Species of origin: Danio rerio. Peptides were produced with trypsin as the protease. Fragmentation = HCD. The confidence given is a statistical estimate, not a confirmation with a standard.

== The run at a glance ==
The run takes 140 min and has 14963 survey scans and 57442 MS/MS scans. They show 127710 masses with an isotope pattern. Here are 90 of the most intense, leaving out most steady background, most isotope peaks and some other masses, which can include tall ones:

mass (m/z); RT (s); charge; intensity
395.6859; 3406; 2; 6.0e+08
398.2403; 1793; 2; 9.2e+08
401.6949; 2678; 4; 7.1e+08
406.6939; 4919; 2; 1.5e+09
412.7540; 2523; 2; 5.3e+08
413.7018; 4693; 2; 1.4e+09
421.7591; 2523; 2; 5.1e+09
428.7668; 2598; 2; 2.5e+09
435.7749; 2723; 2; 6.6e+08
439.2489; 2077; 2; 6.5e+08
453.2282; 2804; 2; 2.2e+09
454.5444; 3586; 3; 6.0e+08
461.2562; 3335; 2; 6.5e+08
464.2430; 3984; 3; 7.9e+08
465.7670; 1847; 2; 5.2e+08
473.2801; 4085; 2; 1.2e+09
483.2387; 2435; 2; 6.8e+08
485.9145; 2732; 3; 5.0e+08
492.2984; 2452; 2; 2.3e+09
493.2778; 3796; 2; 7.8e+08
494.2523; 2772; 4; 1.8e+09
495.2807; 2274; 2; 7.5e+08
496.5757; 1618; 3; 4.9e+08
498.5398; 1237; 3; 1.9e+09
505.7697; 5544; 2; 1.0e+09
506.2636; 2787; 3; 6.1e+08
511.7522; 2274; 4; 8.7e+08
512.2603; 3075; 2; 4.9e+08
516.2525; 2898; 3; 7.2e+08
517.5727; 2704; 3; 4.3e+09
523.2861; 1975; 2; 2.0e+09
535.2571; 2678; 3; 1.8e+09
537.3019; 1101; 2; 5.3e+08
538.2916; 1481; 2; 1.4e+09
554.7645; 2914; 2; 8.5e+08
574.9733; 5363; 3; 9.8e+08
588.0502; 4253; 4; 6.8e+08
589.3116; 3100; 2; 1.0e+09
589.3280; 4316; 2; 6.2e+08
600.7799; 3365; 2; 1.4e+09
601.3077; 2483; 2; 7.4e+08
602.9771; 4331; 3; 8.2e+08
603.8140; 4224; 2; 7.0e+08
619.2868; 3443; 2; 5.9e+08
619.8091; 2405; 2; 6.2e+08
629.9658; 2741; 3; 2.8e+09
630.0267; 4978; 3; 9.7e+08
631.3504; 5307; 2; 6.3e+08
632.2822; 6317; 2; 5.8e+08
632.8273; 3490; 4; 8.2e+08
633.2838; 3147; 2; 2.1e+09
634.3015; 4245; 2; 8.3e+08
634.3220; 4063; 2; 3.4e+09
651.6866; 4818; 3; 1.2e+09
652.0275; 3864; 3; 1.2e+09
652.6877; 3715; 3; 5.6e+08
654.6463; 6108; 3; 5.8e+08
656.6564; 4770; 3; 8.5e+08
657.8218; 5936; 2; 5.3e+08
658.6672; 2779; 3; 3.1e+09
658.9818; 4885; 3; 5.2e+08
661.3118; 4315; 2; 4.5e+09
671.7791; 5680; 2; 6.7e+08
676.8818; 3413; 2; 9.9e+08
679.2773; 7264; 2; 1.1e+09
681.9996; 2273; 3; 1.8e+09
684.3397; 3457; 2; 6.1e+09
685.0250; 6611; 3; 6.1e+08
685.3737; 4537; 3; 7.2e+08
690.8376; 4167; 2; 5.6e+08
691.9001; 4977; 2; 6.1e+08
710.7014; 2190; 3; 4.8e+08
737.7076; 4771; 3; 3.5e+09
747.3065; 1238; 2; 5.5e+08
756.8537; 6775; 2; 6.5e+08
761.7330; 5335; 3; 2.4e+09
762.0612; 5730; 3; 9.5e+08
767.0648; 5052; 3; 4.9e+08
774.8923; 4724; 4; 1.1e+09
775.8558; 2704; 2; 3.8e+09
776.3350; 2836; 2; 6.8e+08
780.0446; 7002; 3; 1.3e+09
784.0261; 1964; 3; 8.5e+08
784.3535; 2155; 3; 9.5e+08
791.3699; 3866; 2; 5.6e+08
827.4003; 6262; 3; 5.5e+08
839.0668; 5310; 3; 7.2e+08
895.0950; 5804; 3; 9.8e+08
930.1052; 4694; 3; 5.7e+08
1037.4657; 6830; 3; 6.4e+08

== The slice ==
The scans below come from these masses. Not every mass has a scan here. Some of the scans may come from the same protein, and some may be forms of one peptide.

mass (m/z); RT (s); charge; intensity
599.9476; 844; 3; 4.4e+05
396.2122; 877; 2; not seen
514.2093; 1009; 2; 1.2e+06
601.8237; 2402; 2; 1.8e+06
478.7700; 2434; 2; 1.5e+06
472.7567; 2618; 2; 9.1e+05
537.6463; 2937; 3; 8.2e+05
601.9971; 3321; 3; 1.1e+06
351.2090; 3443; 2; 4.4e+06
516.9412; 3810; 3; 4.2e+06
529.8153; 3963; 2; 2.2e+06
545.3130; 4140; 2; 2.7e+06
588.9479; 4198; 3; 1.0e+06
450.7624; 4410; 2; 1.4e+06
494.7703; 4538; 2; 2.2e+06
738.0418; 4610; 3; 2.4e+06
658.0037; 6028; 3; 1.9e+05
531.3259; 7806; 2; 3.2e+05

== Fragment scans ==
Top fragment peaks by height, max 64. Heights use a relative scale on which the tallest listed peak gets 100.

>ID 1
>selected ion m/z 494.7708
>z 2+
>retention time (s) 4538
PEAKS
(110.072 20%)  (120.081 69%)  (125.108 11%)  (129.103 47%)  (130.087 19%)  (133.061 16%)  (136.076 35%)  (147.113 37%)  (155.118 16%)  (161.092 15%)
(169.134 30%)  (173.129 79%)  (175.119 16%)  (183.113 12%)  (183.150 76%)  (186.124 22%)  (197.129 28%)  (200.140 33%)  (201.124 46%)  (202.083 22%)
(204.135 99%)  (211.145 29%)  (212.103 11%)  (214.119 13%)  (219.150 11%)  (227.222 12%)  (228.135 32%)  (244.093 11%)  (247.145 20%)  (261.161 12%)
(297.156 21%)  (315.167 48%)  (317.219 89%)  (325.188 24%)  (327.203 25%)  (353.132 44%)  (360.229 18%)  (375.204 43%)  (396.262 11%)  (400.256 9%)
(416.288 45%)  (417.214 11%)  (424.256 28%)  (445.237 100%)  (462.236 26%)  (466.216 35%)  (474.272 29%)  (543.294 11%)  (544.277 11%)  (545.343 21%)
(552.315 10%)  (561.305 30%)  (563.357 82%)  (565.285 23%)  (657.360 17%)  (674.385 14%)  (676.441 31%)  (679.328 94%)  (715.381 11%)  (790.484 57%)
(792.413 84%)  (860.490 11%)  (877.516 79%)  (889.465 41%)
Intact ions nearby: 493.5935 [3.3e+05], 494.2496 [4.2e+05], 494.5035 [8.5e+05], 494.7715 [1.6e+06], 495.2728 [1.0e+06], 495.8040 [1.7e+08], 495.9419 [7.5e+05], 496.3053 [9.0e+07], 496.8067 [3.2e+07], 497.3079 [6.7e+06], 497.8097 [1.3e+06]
Interpretation: VPLNVLC[+45.9877]GK
Posterior probability: 0.90
Protein: Collagen alpha-1(VI) chain (col6a1, A0AB32U3A8)
Peak annotations:
129.103: y1-H2O
130.087: y1-NH3
147.113: y1
169.134: a2
186.124: y2-H2O
197.129: b2
204.135: y2
325.188: int(PLN)
327.203: int(LNV)
353.132: y3
396.262: a4
424.256: b4
445.237: y8^2
466.216: y4
565.285: y5
679.328: y6
792.413: y7
889.465: y8

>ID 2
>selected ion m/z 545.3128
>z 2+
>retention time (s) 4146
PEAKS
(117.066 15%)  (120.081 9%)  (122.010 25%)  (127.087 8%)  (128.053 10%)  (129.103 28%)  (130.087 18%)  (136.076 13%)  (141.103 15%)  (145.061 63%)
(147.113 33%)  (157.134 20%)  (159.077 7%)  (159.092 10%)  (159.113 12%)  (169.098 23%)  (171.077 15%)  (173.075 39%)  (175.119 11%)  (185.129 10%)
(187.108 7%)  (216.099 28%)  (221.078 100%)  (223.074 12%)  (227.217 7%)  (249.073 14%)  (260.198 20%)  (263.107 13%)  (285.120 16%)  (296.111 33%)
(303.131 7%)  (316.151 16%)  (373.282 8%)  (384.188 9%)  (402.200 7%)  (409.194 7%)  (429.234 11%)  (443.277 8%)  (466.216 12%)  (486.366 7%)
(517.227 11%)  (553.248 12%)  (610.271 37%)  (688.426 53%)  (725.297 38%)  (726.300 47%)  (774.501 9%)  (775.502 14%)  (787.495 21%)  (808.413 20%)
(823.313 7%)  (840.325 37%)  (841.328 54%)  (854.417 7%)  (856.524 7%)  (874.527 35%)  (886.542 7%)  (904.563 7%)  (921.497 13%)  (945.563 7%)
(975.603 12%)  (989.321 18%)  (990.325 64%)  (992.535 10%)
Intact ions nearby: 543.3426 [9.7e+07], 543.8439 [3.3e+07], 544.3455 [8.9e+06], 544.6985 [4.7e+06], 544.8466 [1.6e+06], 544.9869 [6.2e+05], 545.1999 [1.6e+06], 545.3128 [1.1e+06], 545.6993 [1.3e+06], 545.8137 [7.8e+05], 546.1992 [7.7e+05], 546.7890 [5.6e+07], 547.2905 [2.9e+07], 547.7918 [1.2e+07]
Interpretation: SGASVSDLILK
Posterior probability: 0.99
Protein: Histone H1/H5 family protein (si:ch211-103n10.5, A0AB13A3U5)
Peak annotations:
117.066: a2
129.103: y1-H2O
130.087: y1-NH3
145.061: b2
147.113: y1
216.099: b3
260.198: y2
285.120: b4-H2O
303.131: b4
316.151: int(SDL)
373.282: y3
384.188: b5-H2O
402.200: b5
429.234: int(SDLI)
486.366: y4
688.426: y6
787.495: y7
856.524: y8-H2O
874.527: y8
945.563: y9

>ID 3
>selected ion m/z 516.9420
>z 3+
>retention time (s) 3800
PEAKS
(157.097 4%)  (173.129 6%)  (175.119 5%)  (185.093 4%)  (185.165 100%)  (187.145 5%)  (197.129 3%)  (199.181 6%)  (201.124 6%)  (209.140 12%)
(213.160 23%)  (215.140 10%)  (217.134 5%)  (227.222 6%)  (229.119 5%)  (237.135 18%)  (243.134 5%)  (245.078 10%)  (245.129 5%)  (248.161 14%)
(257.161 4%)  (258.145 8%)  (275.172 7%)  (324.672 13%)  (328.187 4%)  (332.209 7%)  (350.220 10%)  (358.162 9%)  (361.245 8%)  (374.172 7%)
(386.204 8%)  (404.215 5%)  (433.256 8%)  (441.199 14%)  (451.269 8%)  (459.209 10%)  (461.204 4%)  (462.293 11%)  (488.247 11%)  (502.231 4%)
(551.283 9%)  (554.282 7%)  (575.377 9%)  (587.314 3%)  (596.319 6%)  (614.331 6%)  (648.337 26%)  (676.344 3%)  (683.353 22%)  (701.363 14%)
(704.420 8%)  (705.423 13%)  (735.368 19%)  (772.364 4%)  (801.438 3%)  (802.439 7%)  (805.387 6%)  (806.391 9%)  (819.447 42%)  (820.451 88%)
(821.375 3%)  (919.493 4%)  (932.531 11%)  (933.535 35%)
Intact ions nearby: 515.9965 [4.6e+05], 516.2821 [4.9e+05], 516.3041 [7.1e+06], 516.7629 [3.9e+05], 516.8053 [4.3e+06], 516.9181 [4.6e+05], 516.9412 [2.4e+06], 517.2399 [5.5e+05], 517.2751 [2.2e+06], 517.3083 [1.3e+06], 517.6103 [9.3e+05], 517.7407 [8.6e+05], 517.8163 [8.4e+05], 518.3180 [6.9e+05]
Interpretation: HVITYSISPFEQK
Posterior probability: 0.99
Protein: Cytochrome b-c1 complex subunit 8 (uqcrq, F1QEJ5)
Peak annotations:
209.140: a2
217.134: b4-H2O^2
237.135: b2
257.161: y2-H2O
258.145: y2-NH3
275.172: y2
324.672: y5^2
332.209: b3-H2O
350.220: b3
374.172: int(PFE)
386.204: y3-H2O
404.215: y3
433.256: b4-H2O
451.269: b4
461.204: int(SPFE)
502.231: int(PFEQ)
551.283: y4
596.319: b5-H2O
614.331: b5
648.337: y5
683.353: b6-H2O
701.363: b6
735.368: y6
Likely co-fragmented peptide: VLDELTLTK (2+), giving b2 213.160, y2 248.161, b3 328.187, y3 361.245, y4 462.293, y5 575.377, y6 704.420, y7 819.447, y8 932.531

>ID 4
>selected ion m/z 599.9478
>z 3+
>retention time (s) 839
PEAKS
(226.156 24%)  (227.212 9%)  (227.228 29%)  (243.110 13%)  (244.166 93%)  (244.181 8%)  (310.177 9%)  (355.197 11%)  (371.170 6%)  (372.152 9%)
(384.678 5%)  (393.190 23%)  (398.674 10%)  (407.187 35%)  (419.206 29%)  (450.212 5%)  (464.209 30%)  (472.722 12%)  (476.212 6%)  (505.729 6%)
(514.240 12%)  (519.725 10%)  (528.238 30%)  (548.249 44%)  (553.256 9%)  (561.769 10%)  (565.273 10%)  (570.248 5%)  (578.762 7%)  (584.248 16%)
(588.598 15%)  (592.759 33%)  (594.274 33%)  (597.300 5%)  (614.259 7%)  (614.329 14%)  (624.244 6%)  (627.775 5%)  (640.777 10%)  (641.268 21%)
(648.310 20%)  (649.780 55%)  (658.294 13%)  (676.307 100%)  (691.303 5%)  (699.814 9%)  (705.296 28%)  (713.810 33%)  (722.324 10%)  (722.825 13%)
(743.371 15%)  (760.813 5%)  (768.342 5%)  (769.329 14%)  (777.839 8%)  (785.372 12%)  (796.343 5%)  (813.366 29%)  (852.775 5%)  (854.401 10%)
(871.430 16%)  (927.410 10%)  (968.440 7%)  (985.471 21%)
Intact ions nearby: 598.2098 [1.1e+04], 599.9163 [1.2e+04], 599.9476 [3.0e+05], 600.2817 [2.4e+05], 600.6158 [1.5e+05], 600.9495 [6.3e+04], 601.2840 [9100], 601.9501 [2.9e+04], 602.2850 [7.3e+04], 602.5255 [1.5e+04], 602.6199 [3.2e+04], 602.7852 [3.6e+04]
Interpretation: RFDEQHNQENQQPK
Posterior probability: 0.99
Protein: Im:7162964 protein (fam177a1, A7MBV3)
Peak annotations:
226.156: y2-H2O
243.110: int(NQ)
244.166: y2
355.197: y3-NH3
371.170: int(NQQ)
372.152: int(NQE)
398.674: b6-NH3^2
407.187: b6^2
419.206: b3
464.209: b7^2
519.725: b8-NH3^2
528.238: b8^2
548.249: b4
553.256: y9-NH3^2
561.769: y9^2
584.248: b9-NH3^2
592.759: b9^2
594.274: precursor-NH3^3
597.300: y5-NH3
614.329: y5
640.777: b10-H2O^2
641.268: b10-NH3^2
648.310: a5
649.780: b10^2
658.294: b5-H2O
676.307: b5
705.296: b11-NH3^2
713.810: b11^2
743.371: y6
769.329: b12-NH3^2
777.839: b12^2
785.372: a6
796.343: b6-NH3
813.366: b6
854.401: y7-NH3
871.430: y7
927.410: b7
968.440: y8-NH3
985.471: y8

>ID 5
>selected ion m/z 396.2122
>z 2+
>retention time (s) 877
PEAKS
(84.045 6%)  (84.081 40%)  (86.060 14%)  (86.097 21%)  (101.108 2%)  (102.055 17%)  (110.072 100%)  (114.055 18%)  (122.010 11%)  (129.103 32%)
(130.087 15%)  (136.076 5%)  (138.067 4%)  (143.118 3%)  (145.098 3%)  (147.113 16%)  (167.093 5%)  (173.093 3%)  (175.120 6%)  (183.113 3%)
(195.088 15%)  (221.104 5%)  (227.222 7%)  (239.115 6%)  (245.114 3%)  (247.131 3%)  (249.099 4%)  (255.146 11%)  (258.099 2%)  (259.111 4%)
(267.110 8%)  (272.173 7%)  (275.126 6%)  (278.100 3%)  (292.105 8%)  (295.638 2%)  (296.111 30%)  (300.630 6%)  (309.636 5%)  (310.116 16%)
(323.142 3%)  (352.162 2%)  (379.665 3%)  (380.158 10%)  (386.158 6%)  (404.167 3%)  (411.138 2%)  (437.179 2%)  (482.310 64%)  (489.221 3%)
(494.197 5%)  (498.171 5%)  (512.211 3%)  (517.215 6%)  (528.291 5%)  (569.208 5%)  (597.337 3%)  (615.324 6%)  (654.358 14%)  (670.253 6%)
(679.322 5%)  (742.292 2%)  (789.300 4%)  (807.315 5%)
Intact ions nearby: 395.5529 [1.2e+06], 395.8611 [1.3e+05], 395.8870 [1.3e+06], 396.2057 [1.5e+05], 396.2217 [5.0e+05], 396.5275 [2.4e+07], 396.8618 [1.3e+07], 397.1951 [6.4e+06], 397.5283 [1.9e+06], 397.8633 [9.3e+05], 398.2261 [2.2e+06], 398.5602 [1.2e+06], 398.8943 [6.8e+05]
Interpretation: HGDPIPR
Posterior probability: 0.99
Protein: tryptophan 5-monooxygenase (tph1a, Q6PBX4)
Peak annotations:
86.097: L/I immonium
110.072: H immonium
167.093: a2
175.120: y1
195.088: b2
255.146: y2-NH3
272.173: y2
292.105: b3-H2O
310.116: b3
482.310: y4
597.337: y5
654.358: y6

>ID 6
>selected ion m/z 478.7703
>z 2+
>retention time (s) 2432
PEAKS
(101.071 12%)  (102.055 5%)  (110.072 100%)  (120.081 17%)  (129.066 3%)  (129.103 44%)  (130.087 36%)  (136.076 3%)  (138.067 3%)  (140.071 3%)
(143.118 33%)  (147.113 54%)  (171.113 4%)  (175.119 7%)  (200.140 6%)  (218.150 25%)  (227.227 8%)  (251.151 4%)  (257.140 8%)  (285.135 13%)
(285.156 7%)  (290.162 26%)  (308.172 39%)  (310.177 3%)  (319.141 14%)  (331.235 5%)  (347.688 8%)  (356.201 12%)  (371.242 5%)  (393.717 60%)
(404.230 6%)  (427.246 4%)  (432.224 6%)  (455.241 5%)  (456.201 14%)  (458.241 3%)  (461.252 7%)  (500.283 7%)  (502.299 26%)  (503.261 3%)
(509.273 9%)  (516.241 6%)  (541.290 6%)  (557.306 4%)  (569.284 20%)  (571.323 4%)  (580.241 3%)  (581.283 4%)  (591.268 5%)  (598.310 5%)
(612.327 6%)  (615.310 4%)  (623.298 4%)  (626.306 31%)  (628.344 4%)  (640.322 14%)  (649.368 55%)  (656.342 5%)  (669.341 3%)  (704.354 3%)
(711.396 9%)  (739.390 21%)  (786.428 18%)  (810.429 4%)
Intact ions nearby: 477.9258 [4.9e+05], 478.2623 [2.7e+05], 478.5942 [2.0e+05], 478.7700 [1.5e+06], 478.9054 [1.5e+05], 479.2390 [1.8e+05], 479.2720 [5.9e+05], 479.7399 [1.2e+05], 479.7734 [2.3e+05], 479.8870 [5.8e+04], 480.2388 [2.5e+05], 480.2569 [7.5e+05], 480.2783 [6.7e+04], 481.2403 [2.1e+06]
Interpretation: GLHFGNLAK
Posterior probability: 0.99
Protein: Cytochrome b-c1 complex subunit 8 (uqcrq, F1QEJ5)
Peak annotations:
110.072: H immonium
120.081: F immonium
129.103: y1-H2O
130.087: y1-NH3
143.118: a2
147.113: y1
171.113: b2
200.140: y2-H2O
218.150: y2
251.151: int(LH)
257.140: int(HF-CO)
285.135: int(HF)
285.156: int(GNL)
290.162: b3-H2O
308.172: b3
319.141: int(FGN)
331.235: y3
393.717: y7^2
427.246: a4
432.224: int(FGNL)
455.241: b4
456.201: int(HFGN)
502.299: y5
598.310: a6
626.306: b6
649.368: y6
711.396: a7
739.390: b7
786.428: y7
810.429: b8

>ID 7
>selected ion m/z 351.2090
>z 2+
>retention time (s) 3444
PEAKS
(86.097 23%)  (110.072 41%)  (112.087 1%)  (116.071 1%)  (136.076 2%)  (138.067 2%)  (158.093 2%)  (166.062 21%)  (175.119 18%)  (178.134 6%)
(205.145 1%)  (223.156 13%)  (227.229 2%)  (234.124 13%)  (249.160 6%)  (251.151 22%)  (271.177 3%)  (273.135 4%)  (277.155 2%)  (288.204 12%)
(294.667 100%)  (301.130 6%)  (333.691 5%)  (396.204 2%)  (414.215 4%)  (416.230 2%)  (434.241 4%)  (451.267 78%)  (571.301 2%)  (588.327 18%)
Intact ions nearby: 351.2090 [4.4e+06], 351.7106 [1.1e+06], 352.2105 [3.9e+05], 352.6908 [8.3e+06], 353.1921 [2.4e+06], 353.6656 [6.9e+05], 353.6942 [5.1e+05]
Interpretation: no peptide assigned

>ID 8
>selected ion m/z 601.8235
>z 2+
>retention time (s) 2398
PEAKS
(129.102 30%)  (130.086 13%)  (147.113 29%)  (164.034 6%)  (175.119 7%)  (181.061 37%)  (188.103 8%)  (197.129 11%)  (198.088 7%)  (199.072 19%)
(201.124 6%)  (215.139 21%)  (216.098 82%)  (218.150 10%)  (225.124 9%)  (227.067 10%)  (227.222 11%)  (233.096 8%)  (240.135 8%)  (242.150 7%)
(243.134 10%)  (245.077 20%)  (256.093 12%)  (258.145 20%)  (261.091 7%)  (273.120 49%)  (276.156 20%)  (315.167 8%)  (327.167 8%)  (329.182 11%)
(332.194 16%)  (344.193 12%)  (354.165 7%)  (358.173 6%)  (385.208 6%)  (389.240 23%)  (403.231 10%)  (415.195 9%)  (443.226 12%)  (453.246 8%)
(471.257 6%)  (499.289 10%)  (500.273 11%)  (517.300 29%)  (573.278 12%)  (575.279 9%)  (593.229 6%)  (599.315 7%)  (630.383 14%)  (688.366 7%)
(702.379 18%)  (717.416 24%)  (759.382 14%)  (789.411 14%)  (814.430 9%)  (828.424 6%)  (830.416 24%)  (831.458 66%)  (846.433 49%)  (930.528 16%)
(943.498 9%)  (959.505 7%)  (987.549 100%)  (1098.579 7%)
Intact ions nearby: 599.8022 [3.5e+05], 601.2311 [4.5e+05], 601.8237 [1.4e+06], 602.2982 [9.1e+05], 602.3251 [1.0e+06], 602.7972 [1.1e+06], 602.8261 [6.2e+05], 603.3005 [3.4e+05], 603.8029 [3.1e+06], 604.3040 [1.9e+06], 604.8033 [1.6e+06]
Interpretation: SQGVNSIQIEK
Posterior probability: 0.99
Protein: Collagen alpha-1(VI) chain (col6a1, A0AB32U3A8)
Peak annotations:
129.102: y1-H2O
130.086: y1-NH3
147.113: y1
188.103: a2
198.088: b2-H2O
199.072: b2-NH3
201.124: int(SI)
215.139: int(IE-CO)
216.098: b2
225.124: int(IE-H2O)
242.150: int(IQ)
243.134: int(IE)
256.093: b3-NH3
258.145: y2-H2O
273.120: b3
276.156: y2
315.167: int(NSI)
329.182: int(SIQ)
358.173: int(GVNS)
389.240: y3
443.226: int(NSIQ)
499.289: y4-H2O
500.273: y4-NH3
517.300: y4
630.383: y5
717.416: y6
814.430: y7-NH3
831.458: y7
930.528: y8
987.549: y9
1098.579: y10-NH3

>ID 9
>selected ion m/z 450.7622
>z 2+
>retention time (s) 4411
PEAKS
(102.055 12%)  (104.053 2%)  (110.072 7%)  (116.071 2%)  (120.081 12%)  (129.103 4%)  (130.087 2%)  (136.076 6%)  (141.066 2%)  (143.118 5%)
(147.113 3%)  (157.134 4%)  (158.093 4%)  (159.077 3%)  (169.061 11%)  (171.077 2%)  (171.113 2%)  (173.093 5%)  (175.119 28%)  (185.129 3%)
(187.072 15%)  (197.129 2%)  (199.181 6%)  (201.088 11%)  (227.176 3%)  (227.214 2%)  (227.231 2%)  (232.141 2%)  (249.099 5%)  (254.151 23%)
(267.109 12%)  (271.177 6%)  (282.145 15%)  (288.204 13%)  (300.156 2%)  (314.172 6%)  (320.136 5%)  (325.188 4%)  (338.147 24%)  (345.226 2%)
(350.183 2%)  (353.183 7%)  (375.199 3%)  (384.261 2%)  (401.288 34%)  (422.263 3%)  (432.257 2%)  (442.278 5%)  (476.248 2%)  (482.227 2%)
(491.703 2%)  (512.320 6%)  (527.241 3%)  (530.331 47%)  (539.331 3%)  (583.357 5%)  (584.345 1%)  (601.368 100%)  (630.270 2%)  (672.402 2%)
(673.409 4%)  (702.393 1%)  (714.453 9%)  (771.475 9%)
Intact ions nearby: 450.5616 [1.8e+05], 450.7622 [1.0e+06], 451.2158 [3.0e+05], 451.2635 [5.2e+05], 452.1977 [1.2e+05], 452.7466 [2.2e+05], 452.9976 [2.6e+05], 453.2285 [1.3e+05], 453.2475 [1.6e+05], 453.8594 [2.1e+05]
Interpretation: EGIAELLR
Posterior probability: 0.99
Protein: Collagen alpha-1(VI) chain (col6a1, A0AB32U3A8)
Peak annotations:
102.055: a1
143.118: int(GI-CO)
157.134: int(IA-CO)
158.093: y1-NH3
159.077: a2
169.061: b2-H2O
171.113: int(GI)
173.093: int(AE-CO)
175.119: y1
185.129: int(IA)
187.072: b2
199.181: int(LL-CO)
201.088: int(AE)
227.176: int(LL)
271.177: y2-NH3
282.145: b3-H2O
288.204: y2
300.156: b3
314.172: int(IAE)
353.183: b4-H2O
384.261: y3-NH3
401.288: y3
482.227: b5-H2O
512.320: y4-H2O
530.331: y4
583.357: y5-H2O
584.345: y5-NH3
601.368: y5
714.453: y6
771.475: y7

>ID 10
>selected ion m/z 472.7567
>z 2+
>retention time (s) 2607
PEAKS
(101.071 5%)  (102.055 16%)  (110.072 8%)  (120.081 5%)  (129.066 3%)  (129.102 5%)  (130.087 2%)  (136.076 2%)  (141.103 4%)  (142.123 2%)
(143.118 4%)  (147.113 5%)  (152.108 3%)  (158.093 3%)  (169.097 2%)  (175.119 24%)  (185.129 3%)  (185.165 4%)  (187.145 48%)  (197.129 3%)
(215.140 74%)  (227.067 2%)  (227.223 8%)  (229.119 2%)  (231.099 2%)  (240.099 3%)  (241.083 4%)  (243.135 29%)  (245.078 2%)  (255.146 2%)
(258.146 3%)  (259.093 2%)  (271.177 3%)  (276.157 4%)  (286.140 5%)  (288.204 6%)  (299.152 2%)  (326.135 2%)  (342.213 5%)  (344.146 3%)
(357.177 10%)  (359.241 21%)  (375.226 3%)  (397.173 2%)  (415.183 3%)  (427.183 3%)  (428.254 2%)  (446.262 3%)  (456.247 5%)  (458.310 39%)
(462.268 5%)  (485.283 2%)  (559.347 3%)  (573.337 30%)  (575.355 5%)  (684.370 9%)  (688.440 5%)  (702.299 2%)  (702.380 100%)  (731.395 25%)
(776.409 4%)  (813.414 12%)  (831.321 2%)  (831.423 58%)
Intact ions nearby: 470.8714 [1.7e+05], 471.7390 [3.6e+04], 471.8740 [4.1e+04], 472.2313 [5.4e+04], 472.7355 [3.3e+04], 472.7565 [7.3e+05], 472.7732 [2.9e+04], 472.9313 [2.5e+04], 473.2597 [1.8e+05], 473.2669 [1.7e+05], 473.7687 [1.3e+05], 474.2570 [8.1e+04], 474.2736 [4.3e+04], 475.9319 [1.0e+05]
Interpretation: LEEDVALR
Posterior probability: 0.99
Protein: Serine/threonine-protein phosphatase (ppp3ccb, A0A8M2B1V9)
Peak annotations:
102.055: E immonium
158.093: y1-NH3
175.119: y1
185.129: int(AL)
215.140: a2
227.067: int(ED-H2O)
231.099: int(EE-CO)
241.083: int(EE-H2O)
243.135: b2
245.078: int(ED)
259.093: int(EE)
271.177: y2-NH3
286.140: int(DVA)
288.204: y2
326.135: int(EDV-H2O)
342.213: y3-NH3
344.146: int(EDV)
359.241: y3
415.183: int(EDVA)
458.310: y4
573.337: y5
684.370: y6-H2O
702.380: y6
813.414: y7-H2O
831.423: y7

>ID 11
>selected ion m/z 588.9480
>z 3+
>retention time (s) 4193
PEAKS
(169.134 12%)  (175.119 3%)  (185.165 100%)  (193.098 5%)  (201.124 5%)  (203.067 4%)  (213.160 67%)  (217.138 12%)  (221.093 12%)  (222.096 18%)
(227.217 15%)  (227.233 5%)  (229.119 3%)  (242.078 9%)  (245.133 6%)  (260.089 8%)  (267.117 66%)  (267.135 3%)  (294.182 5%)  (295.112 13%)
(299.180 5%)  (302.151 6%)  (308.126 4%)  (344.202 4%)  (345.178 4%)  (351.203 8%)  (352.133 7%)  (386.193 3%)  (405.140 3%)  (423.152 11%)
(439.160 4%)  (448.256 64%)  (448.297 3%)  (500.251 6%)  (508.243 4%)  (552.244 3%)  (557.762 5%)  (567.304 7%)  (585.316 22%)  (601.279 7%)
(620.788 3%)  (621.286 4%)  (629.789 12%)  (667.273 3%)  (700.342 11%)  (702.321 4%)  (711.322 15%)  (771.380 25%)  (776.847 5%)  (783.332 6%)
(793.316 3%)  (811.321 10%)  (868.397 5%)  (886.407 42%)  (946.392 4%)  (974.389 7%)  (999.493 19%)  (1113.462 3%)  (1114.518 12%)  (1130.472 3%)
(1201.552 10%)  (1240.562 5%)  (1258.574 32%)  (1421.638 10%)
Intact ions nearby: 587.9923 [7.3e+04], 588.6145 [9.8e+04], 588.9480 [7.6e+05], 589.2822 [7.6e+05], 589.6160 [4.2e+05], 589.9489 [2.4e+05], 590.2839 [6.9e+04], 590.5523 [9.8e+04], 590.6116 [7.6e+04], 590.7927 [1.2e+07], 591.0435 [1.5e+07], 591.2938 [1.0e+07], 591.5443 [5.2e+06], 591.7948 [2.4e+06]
Interpretation: VLMYGSDLDADHPGFK
Posterior probability: 0.99
Protein: tryptophan 5-monooxygenase (tph1a, Q6PBX4)
Peak annotations:
185.165: a2
193.098: int(YG-CO)
201.124: int(DL-CO)
203.067: int(SD)
213.160: b2
217.138: int(LM-CO)
221.093: int(YG)
229.119: int(DL)
242.078: int(GSD-H2O)
245.133: int(LM)
260.089: int(GSD)
267.117: int(MY-CO)
294.182: y2
295.112: int(MY)
302.151: int(PGF)
308.126: int(YGS)
344.202: b3
351.203: y3
352.133: int(MYG)
386.193: y7^2
423.152: int(YGSD)
439.160: int(DADH)
448.256: y4
500.251: y9^2
557.762: y10^2
585.316: y5
601.279: y11^2
620.788: y12-H2O^2
621.286: y12-H2O^2 isotope
629.789: y12^2
700.342: y6
702.321: y13-H2O^2
711.322: y13^2
771.380: y7
776.847: y14^2
868.397: y8-H2O
886.407: y8
999.493: y9
1114.518: y10
1201.552: y11
1240.562: y12-H2O
1258.574: y12
1421.638: y13

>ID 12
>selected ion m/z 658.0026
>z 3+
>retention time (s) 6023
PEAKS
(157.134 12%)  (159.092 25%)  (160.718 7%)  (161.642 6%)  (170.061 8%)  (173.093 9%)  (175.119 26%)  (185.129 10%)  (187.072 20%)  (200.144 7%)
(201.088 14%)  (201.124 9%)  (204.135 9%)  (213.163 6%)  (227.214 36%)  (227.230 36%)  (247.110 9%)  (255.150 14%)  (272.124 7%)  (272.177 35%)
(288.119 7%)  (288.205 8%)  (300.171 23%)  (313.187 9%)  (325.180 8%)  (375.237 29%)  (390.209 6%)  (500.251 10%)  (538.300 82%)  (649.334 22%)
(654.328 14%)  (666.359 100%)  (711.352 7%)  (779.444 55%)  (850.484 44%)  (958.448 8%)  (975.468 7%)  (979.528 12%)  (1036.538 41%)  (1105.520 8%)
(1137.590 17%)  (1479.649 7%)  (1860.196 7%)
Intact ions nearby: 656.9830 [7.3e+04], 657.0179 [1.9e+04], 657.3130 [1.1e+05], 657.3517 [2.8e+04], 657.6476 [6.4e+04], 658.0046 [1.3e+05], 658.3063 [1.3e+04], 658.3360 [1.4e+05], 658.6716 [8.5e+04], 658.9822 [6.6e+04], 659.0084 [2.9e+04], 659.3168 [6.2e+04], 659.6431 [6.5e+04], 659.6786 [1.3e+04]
Interpretation: WLAEATYTGEALQYSLR
Posterior probability: 0.99
Protein: Collagen alpha-1(VI) chain (col6a1, A0AB32U3A8)
Peak annotations:
157.134: int(LA-CO)
159.092: W immonium
173.093: int(AT)
175.119: y1
185.129: int(LA)
187.072: int(GE)
201.088: int(AE)
201.124: int(SL)
272.124: int(AEA)
272.177: a2
288.119: int(TGE)
288.205: y2
300.171: b2
313.187: int(ALQ)
375.237: y3
500.251: b4
538.300: y4
649.334: y5-NH3
654.328: b6-H2O
666.359: y5
779.444: y6
850.484: y7
975.468: b9-H2O
979.528: y8
1036.538: y9
1137.590: y10

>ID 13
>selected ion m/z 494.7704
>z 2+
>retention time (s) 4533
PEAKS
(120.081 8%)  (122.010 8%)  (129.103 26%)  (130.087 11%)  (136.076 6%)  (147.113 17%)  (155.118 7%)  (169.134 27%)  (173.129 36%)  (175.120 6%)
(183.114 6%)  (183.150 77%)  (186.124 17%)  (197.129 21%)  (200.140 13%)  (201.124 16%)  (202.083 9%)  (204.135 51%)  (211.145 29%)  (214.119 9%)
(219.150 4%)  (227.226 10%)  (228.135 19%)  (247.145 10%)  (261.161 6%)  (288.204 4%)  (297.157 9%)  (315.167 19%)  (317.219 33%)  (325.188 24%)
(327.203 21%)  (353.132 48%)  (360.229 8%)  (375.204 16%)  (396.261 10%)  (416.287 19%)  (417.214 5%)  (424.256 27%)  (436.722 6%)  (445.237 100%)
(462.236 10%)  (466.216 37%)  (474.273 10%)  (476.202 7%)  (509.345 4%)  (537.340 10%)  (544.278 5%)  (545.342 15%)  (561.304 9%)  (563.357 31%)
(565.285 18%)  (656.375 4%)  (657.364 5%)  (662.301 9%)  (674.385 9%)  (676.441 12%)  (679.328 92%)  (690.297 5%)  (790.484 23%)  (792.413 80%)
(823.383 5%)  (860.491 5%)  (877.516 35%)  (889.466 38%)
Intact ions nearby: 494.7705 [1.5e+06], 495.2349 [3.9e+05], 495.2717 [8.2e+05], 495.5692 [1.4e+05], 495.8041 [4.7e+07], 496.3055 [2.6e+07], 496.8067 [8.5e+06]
Same precursor as scan 1 and at about the same time. Shared peaks include that scan's y2, y3, y4, y5, y6, y7, y8 and y8^2.
Interpretation: VPLNVLC[+45.9877]GK
Posterior probability: 0.90
Protein: Collagen alpha-1(VI) chain (col6a1, A0AB32U3A8)
Peak annotations:
129.103: y1-H2O
130.087: y1-NH3
147.113: y1
169.134: a2
183.150: int(PL-CO)
186.124: y2-H2O
197.129: b2
200.140: int(LN-CO)
204.135: y2
211.145: int(PL)
214.119: int(NV)
228.135: int(LN)
325.188: int(PLN)
327.203: int(LNV)
353.132: y3
396.261: a4
424.256: b4
436.722: y8-NH3^2
445.237: y8^2
466.216: y4
476.202: int(NVLC[+45.9877])
537.340: int(PLNVL)
565.285: y5
662.301: y6-NH3
679.328: y6
792.413: y7
889.466: y8

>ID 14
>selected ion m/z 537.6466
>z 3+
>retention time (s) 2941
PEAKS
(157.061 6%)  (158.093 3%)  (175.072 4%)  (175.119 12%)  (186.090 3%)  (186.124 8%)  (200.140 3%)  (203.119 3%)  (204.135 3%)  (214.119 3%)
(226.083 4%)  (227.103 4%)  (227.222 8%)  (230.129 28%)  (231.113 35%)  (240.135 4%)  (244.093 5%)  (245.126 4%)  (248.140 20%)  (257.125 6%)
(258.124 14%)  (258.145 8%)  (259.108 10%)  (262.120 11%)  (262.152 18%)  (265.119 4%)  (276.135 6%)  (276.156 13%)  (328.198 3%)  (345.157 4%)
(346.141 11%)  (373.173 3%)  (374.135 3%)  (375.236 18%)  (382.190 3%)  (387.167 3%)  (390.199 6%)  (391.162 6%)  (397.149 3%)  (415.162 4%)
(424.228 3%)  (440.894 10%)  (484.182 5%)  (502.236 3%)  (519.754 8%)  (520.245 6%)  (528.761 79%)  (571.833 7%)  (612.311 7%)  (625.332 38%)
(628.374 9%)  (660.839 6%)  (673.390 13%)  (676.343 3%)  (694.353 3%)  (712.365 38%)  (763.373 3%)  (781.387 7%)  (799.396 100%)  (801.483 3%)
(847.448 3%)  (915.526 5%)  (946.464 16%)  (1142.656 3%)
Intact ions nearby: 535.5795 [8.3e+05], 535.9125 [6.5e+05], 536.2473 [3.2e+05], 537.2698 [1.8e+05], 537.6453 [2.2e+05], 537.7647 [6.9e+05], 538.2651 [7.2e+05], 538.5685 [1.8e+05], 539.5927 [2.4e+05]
Interpretation: AANVLGAVNKPLSATGK
Posterior probability: 0.90
Protein: PDS5 cohesin-associated factor B (pds5b, A0A0R4IP12)
Peak annotations:
186.124: y2-H2O
204.135: y2
257.125: b3
571.833: y12^2
628.374: y13^2
673.390: y7
801.483: y8
915.526: y9
1142.656: y12
Likely co-fragmented peptide: QFSSSYLSR (2+), giving y1 175.119, y2 262.152, b2 276.135, y3 375.236, y5 625.332, y6 712.365, y7 799.396, y8 946.464

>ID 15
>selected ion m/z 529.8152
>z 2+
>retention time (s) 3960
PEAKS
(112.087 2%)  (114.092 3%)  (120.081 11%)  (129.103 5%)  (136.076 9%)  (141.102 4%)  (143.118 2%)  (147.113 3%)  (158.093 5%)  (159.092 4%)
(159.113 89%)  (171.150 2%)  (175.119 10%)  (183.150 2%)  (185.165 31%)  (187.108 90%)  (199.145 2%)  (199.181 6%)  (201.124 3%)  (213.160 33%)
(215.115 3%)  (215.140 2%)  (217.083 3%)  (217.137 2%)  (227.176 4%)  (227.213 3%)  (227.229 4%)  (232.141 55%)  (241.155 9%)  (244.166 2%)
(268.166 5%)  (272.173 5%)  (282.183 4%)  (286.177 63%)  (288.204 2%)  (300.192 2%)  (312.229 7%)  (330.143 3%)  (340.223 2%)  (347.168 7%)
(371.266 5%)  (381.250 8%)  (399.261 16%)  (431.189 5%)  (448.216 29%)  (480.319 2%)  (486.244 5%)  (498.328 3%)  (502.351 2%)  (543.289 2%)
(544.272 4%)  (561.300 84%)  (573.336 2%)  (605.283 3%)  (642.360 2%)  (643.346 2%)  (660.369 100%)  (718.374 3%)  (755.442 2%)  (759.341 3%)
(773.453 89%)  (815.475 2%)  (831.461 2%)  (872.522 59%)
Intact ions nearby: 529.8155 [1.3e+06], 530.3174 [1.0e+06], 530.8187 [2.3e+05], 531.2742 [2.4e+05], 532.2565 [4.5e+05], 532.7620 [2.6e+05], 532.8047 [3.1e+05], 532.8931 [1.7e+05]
Interpretation: SVVLVLTDGR
Posterior probability: 0.99
Protein: Collagen alpha-1(VI) chain (col6a1, A0AB32U3A8)
Peak annotations:
112.087: R-NH3 immonium
158.093: y1-NH3
159.113: a2
171.150: int(VV-CO)
175.119: y1
185.165: int(VL-CO)
187.108: b2
199.145: int(VV)
213.160: int(VL)
215.115: y2-NH3
215.140: int(LT)
217.083: int(TD)
232.141: y2
268.166: b3-H2O
286.177: b3
312.229: int(VVL)
330.143: y3-NH3
347.168: y3
371.266: a4
381.250: b4-H2O
399.261: b4
431.189: y4-NH3
448.216: y4
480.319: b5-H2O
498.328: b5
543.289: y5-H2O
544.272: y5-NH3
561.300: y5
642.360: y6-H2O
643.346: y6-NH3
660.369: y6
755.442: y7-H2O
773.453: y7
872.522: y8

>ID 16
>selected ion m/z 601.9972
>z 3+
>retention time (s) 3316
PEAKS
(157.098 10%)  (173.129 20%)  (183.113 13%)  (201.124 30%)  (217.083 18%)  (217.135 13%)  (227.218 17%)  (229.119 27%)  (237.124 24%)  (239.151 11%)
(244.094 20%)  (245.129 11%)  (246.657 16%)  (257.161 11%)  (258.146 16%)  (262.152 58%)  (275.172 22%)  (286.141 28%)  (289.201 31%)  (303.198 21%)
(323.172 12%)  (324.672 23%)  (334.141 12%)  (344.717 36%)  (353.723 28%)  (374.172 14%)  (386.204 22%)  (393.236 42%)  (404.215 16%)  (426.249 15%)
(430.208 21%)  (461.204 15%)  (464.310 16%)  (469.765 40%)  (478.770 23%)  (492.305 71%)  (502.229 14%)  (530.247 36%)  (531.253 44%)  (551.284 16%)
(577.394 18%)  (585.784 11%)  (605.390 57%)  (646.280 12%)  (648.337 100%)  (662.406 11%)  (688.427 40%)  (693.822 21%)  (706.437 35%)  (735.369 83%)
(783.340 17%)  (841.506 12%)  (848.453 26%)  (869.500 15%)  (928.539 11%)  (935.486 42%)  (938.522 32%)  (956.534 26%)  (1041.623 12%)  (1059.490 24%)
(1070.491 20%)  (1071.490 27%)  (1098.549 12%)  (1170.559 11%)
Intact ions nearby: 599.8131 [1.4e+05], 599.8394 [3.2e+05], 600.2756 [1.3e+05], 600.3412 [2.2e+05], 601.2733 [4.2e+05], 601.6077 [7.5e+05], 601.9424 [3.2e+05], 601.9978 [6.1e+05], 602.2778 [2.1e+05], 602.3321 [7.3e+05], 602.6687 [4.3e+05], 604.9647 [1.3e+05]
Compared with scan 3, the neutral mass is about 255.17 Da heavier. Shared peaks include scan 3's y2, y3, y4, y5, y5^2 and y6. Shifted by that mass: scan 3's b2 to 492.305 (b4 here), b3 to 605.390 (b5 here), b4 to 706.437 (b6 here), b5 to 869.500 (b7 here), b6 to 956.534 (b8 here).
Interpretation: VRHVITYSISPFEQK
Posterior probability: 0.99
Protein: Cytochrome b-c1 complex subunit 8 (uqcrq, F1QEJ5)
Peak annotations:
173.129: int(SI-CO)
183.113: int(SI-H2O)
201.124: int(SI)
217.135: int(PF-CO)
239.151: b2-NH3
245.129: int(PF)
246.657: b4^2
257.161: y2-H2O
258.146: y2-NH3
275.172: y2
303.198: b5^2
324.672: y5^2
344.717: b6-H2O^2
353.723: b6^2
374.172: int(PFE)
386.204: y3-H2O
393.236: b3
404.215: y3
426.249: b7-H2O^2
461.204: int(SPFE)
464.310: a4
469.765: b8-H2O^2
478.770: b8^2
492.305: b4
502.229: int(PFEQ)
551.284: y4
577.394: a5
605.390: b5
648.337: y5
688.427: b6-H2O
706.437: b6
735.369: y6
841.506: a7
848.453: y7
869.500: b7
928.539: a8
935.486: y8
938.522: b8-H2O
956.534: b8
1098.549: y9
Likely co-fragmented peptide: LDGMSEVSSLHDGPDSR (3+), giving b2 229.119, y2 262.152, b3 286.141, y5 531.253, y6 646.280, y7 783.340, y10 1070.491

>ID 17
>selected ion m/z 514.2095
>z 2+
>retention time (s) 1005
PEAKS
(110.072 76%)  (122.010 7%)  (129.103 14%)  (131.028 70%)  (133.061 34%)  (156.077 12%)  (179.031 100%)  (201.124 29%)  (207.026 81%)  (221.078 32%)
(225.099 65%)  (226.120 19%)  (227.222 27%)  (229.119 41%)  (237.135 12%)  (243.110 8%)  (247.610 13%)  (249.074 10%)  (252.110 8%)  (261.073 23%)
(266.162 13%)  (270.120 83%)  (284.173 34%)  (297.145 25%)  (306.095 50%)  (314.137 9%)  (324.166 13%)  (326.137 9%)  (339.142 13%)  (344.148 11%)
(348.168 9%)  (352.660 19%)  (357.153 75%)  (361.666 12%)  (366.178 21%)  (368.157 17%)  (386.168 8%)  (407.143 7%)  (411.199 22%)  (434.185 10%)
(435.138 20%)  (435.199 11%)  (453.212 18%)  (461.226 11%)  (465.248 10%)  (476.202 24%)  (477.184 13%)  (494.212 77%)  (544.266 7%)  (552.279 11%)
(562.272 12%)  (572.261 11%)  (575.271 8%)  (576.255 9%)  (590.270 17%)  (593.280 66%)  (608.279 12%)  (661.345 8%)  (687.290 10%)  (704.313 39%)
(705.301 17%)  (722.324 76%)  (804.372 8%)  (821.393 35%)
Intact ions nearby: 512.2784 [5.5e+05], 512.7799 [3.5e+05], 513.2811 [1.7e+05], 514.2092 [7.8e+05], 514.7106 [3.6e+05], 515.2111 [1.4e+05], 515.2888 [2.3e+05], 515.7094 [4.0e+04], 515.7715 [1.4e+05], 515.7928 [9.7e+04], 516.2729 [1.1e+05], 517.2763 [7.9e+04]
Interpretation: none found

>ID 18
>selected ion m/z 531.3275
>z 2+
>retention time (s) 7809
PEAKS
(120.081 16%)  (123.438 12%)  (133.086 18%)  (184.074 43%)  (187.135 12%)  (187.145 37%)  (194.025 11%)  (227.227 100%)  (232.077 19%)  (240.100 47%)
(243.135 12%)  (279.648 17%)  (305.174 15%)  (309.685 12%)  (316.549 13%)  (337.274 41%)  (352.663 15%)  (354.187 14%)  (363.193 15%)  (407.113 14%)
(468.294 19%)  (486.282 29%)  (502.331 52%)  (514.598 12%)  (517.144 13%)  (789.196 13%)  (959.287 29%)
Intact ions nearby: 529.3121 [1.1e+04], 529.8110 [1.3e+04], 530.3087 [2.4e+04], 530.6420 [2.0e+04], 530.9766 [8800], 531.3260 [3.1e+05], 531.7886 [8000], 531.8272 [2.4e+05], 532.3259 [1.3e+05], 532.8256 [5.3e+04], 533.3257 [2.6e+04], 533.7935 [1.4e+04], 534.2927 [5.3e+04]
Interpretation: unidentified

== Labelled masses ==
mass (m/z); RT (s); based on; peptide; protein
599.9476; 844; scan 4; RFDEQHNQENQQPK; fam177a1
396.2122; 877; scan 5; HGDPIPR; tph1a
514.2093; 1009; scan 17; unknown; -
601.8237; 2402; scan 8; SQGVNSIQIEK; col6a1
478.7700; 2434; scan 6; GLHFGNLAK; uqcrq
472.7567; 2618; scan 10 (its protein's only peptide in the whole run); LEEDVALR; ppp3ccb (rests on one peptide)
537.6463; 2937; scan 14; AANVLGAVNKPLSATGK; pds5b
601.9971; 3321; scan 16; VRHVITYSISPFEQK; uqcrq
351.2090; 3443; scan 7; unknown; -
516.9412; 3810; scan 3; HVITYSISPFEQK; uqcrq
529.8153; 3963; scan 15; SVVLVLTDGR; col6a1
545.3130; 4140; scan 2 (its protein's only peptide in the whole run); SGASVSDLILK; si:ch211-103n10.5 (rests on one peptide)
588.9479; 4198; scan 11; VLMYGSDLDADHPGFK; tph1a
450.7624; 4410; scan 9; EGIAELLR; col6a1
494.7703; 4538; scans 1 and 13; VPLNVLC[+45.9877]GK; col6a1
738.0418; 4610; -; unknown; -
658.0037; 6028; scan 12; WLAEATYTGEALQYSLR; col6a1
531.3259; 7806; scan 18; unknown; -

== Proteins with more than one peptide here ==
- Scans 1, 8, 9, 12, 13 and 15: 5 peptides of Collagen alpha-1(VI) chain (col6a1, A0AB32U3A8). These scans cover residues 132-139, 723-739, 750-759, 767-775 and 962-972 of its 1045 residues.
- Scans 3, 6 and 16: 3 peptides of Cytochrome b-c1 complex subunit 8 (uqcrq, F1QEJ5). These scans cover residues 2-25 of its 82 residues.
- Scans 5 and 11: 2 peptides of tryptophan 5-monooxygenase (tph1a, Q6PBX4). These scans cover residues 161-176 and 196-202 of its 483 residues.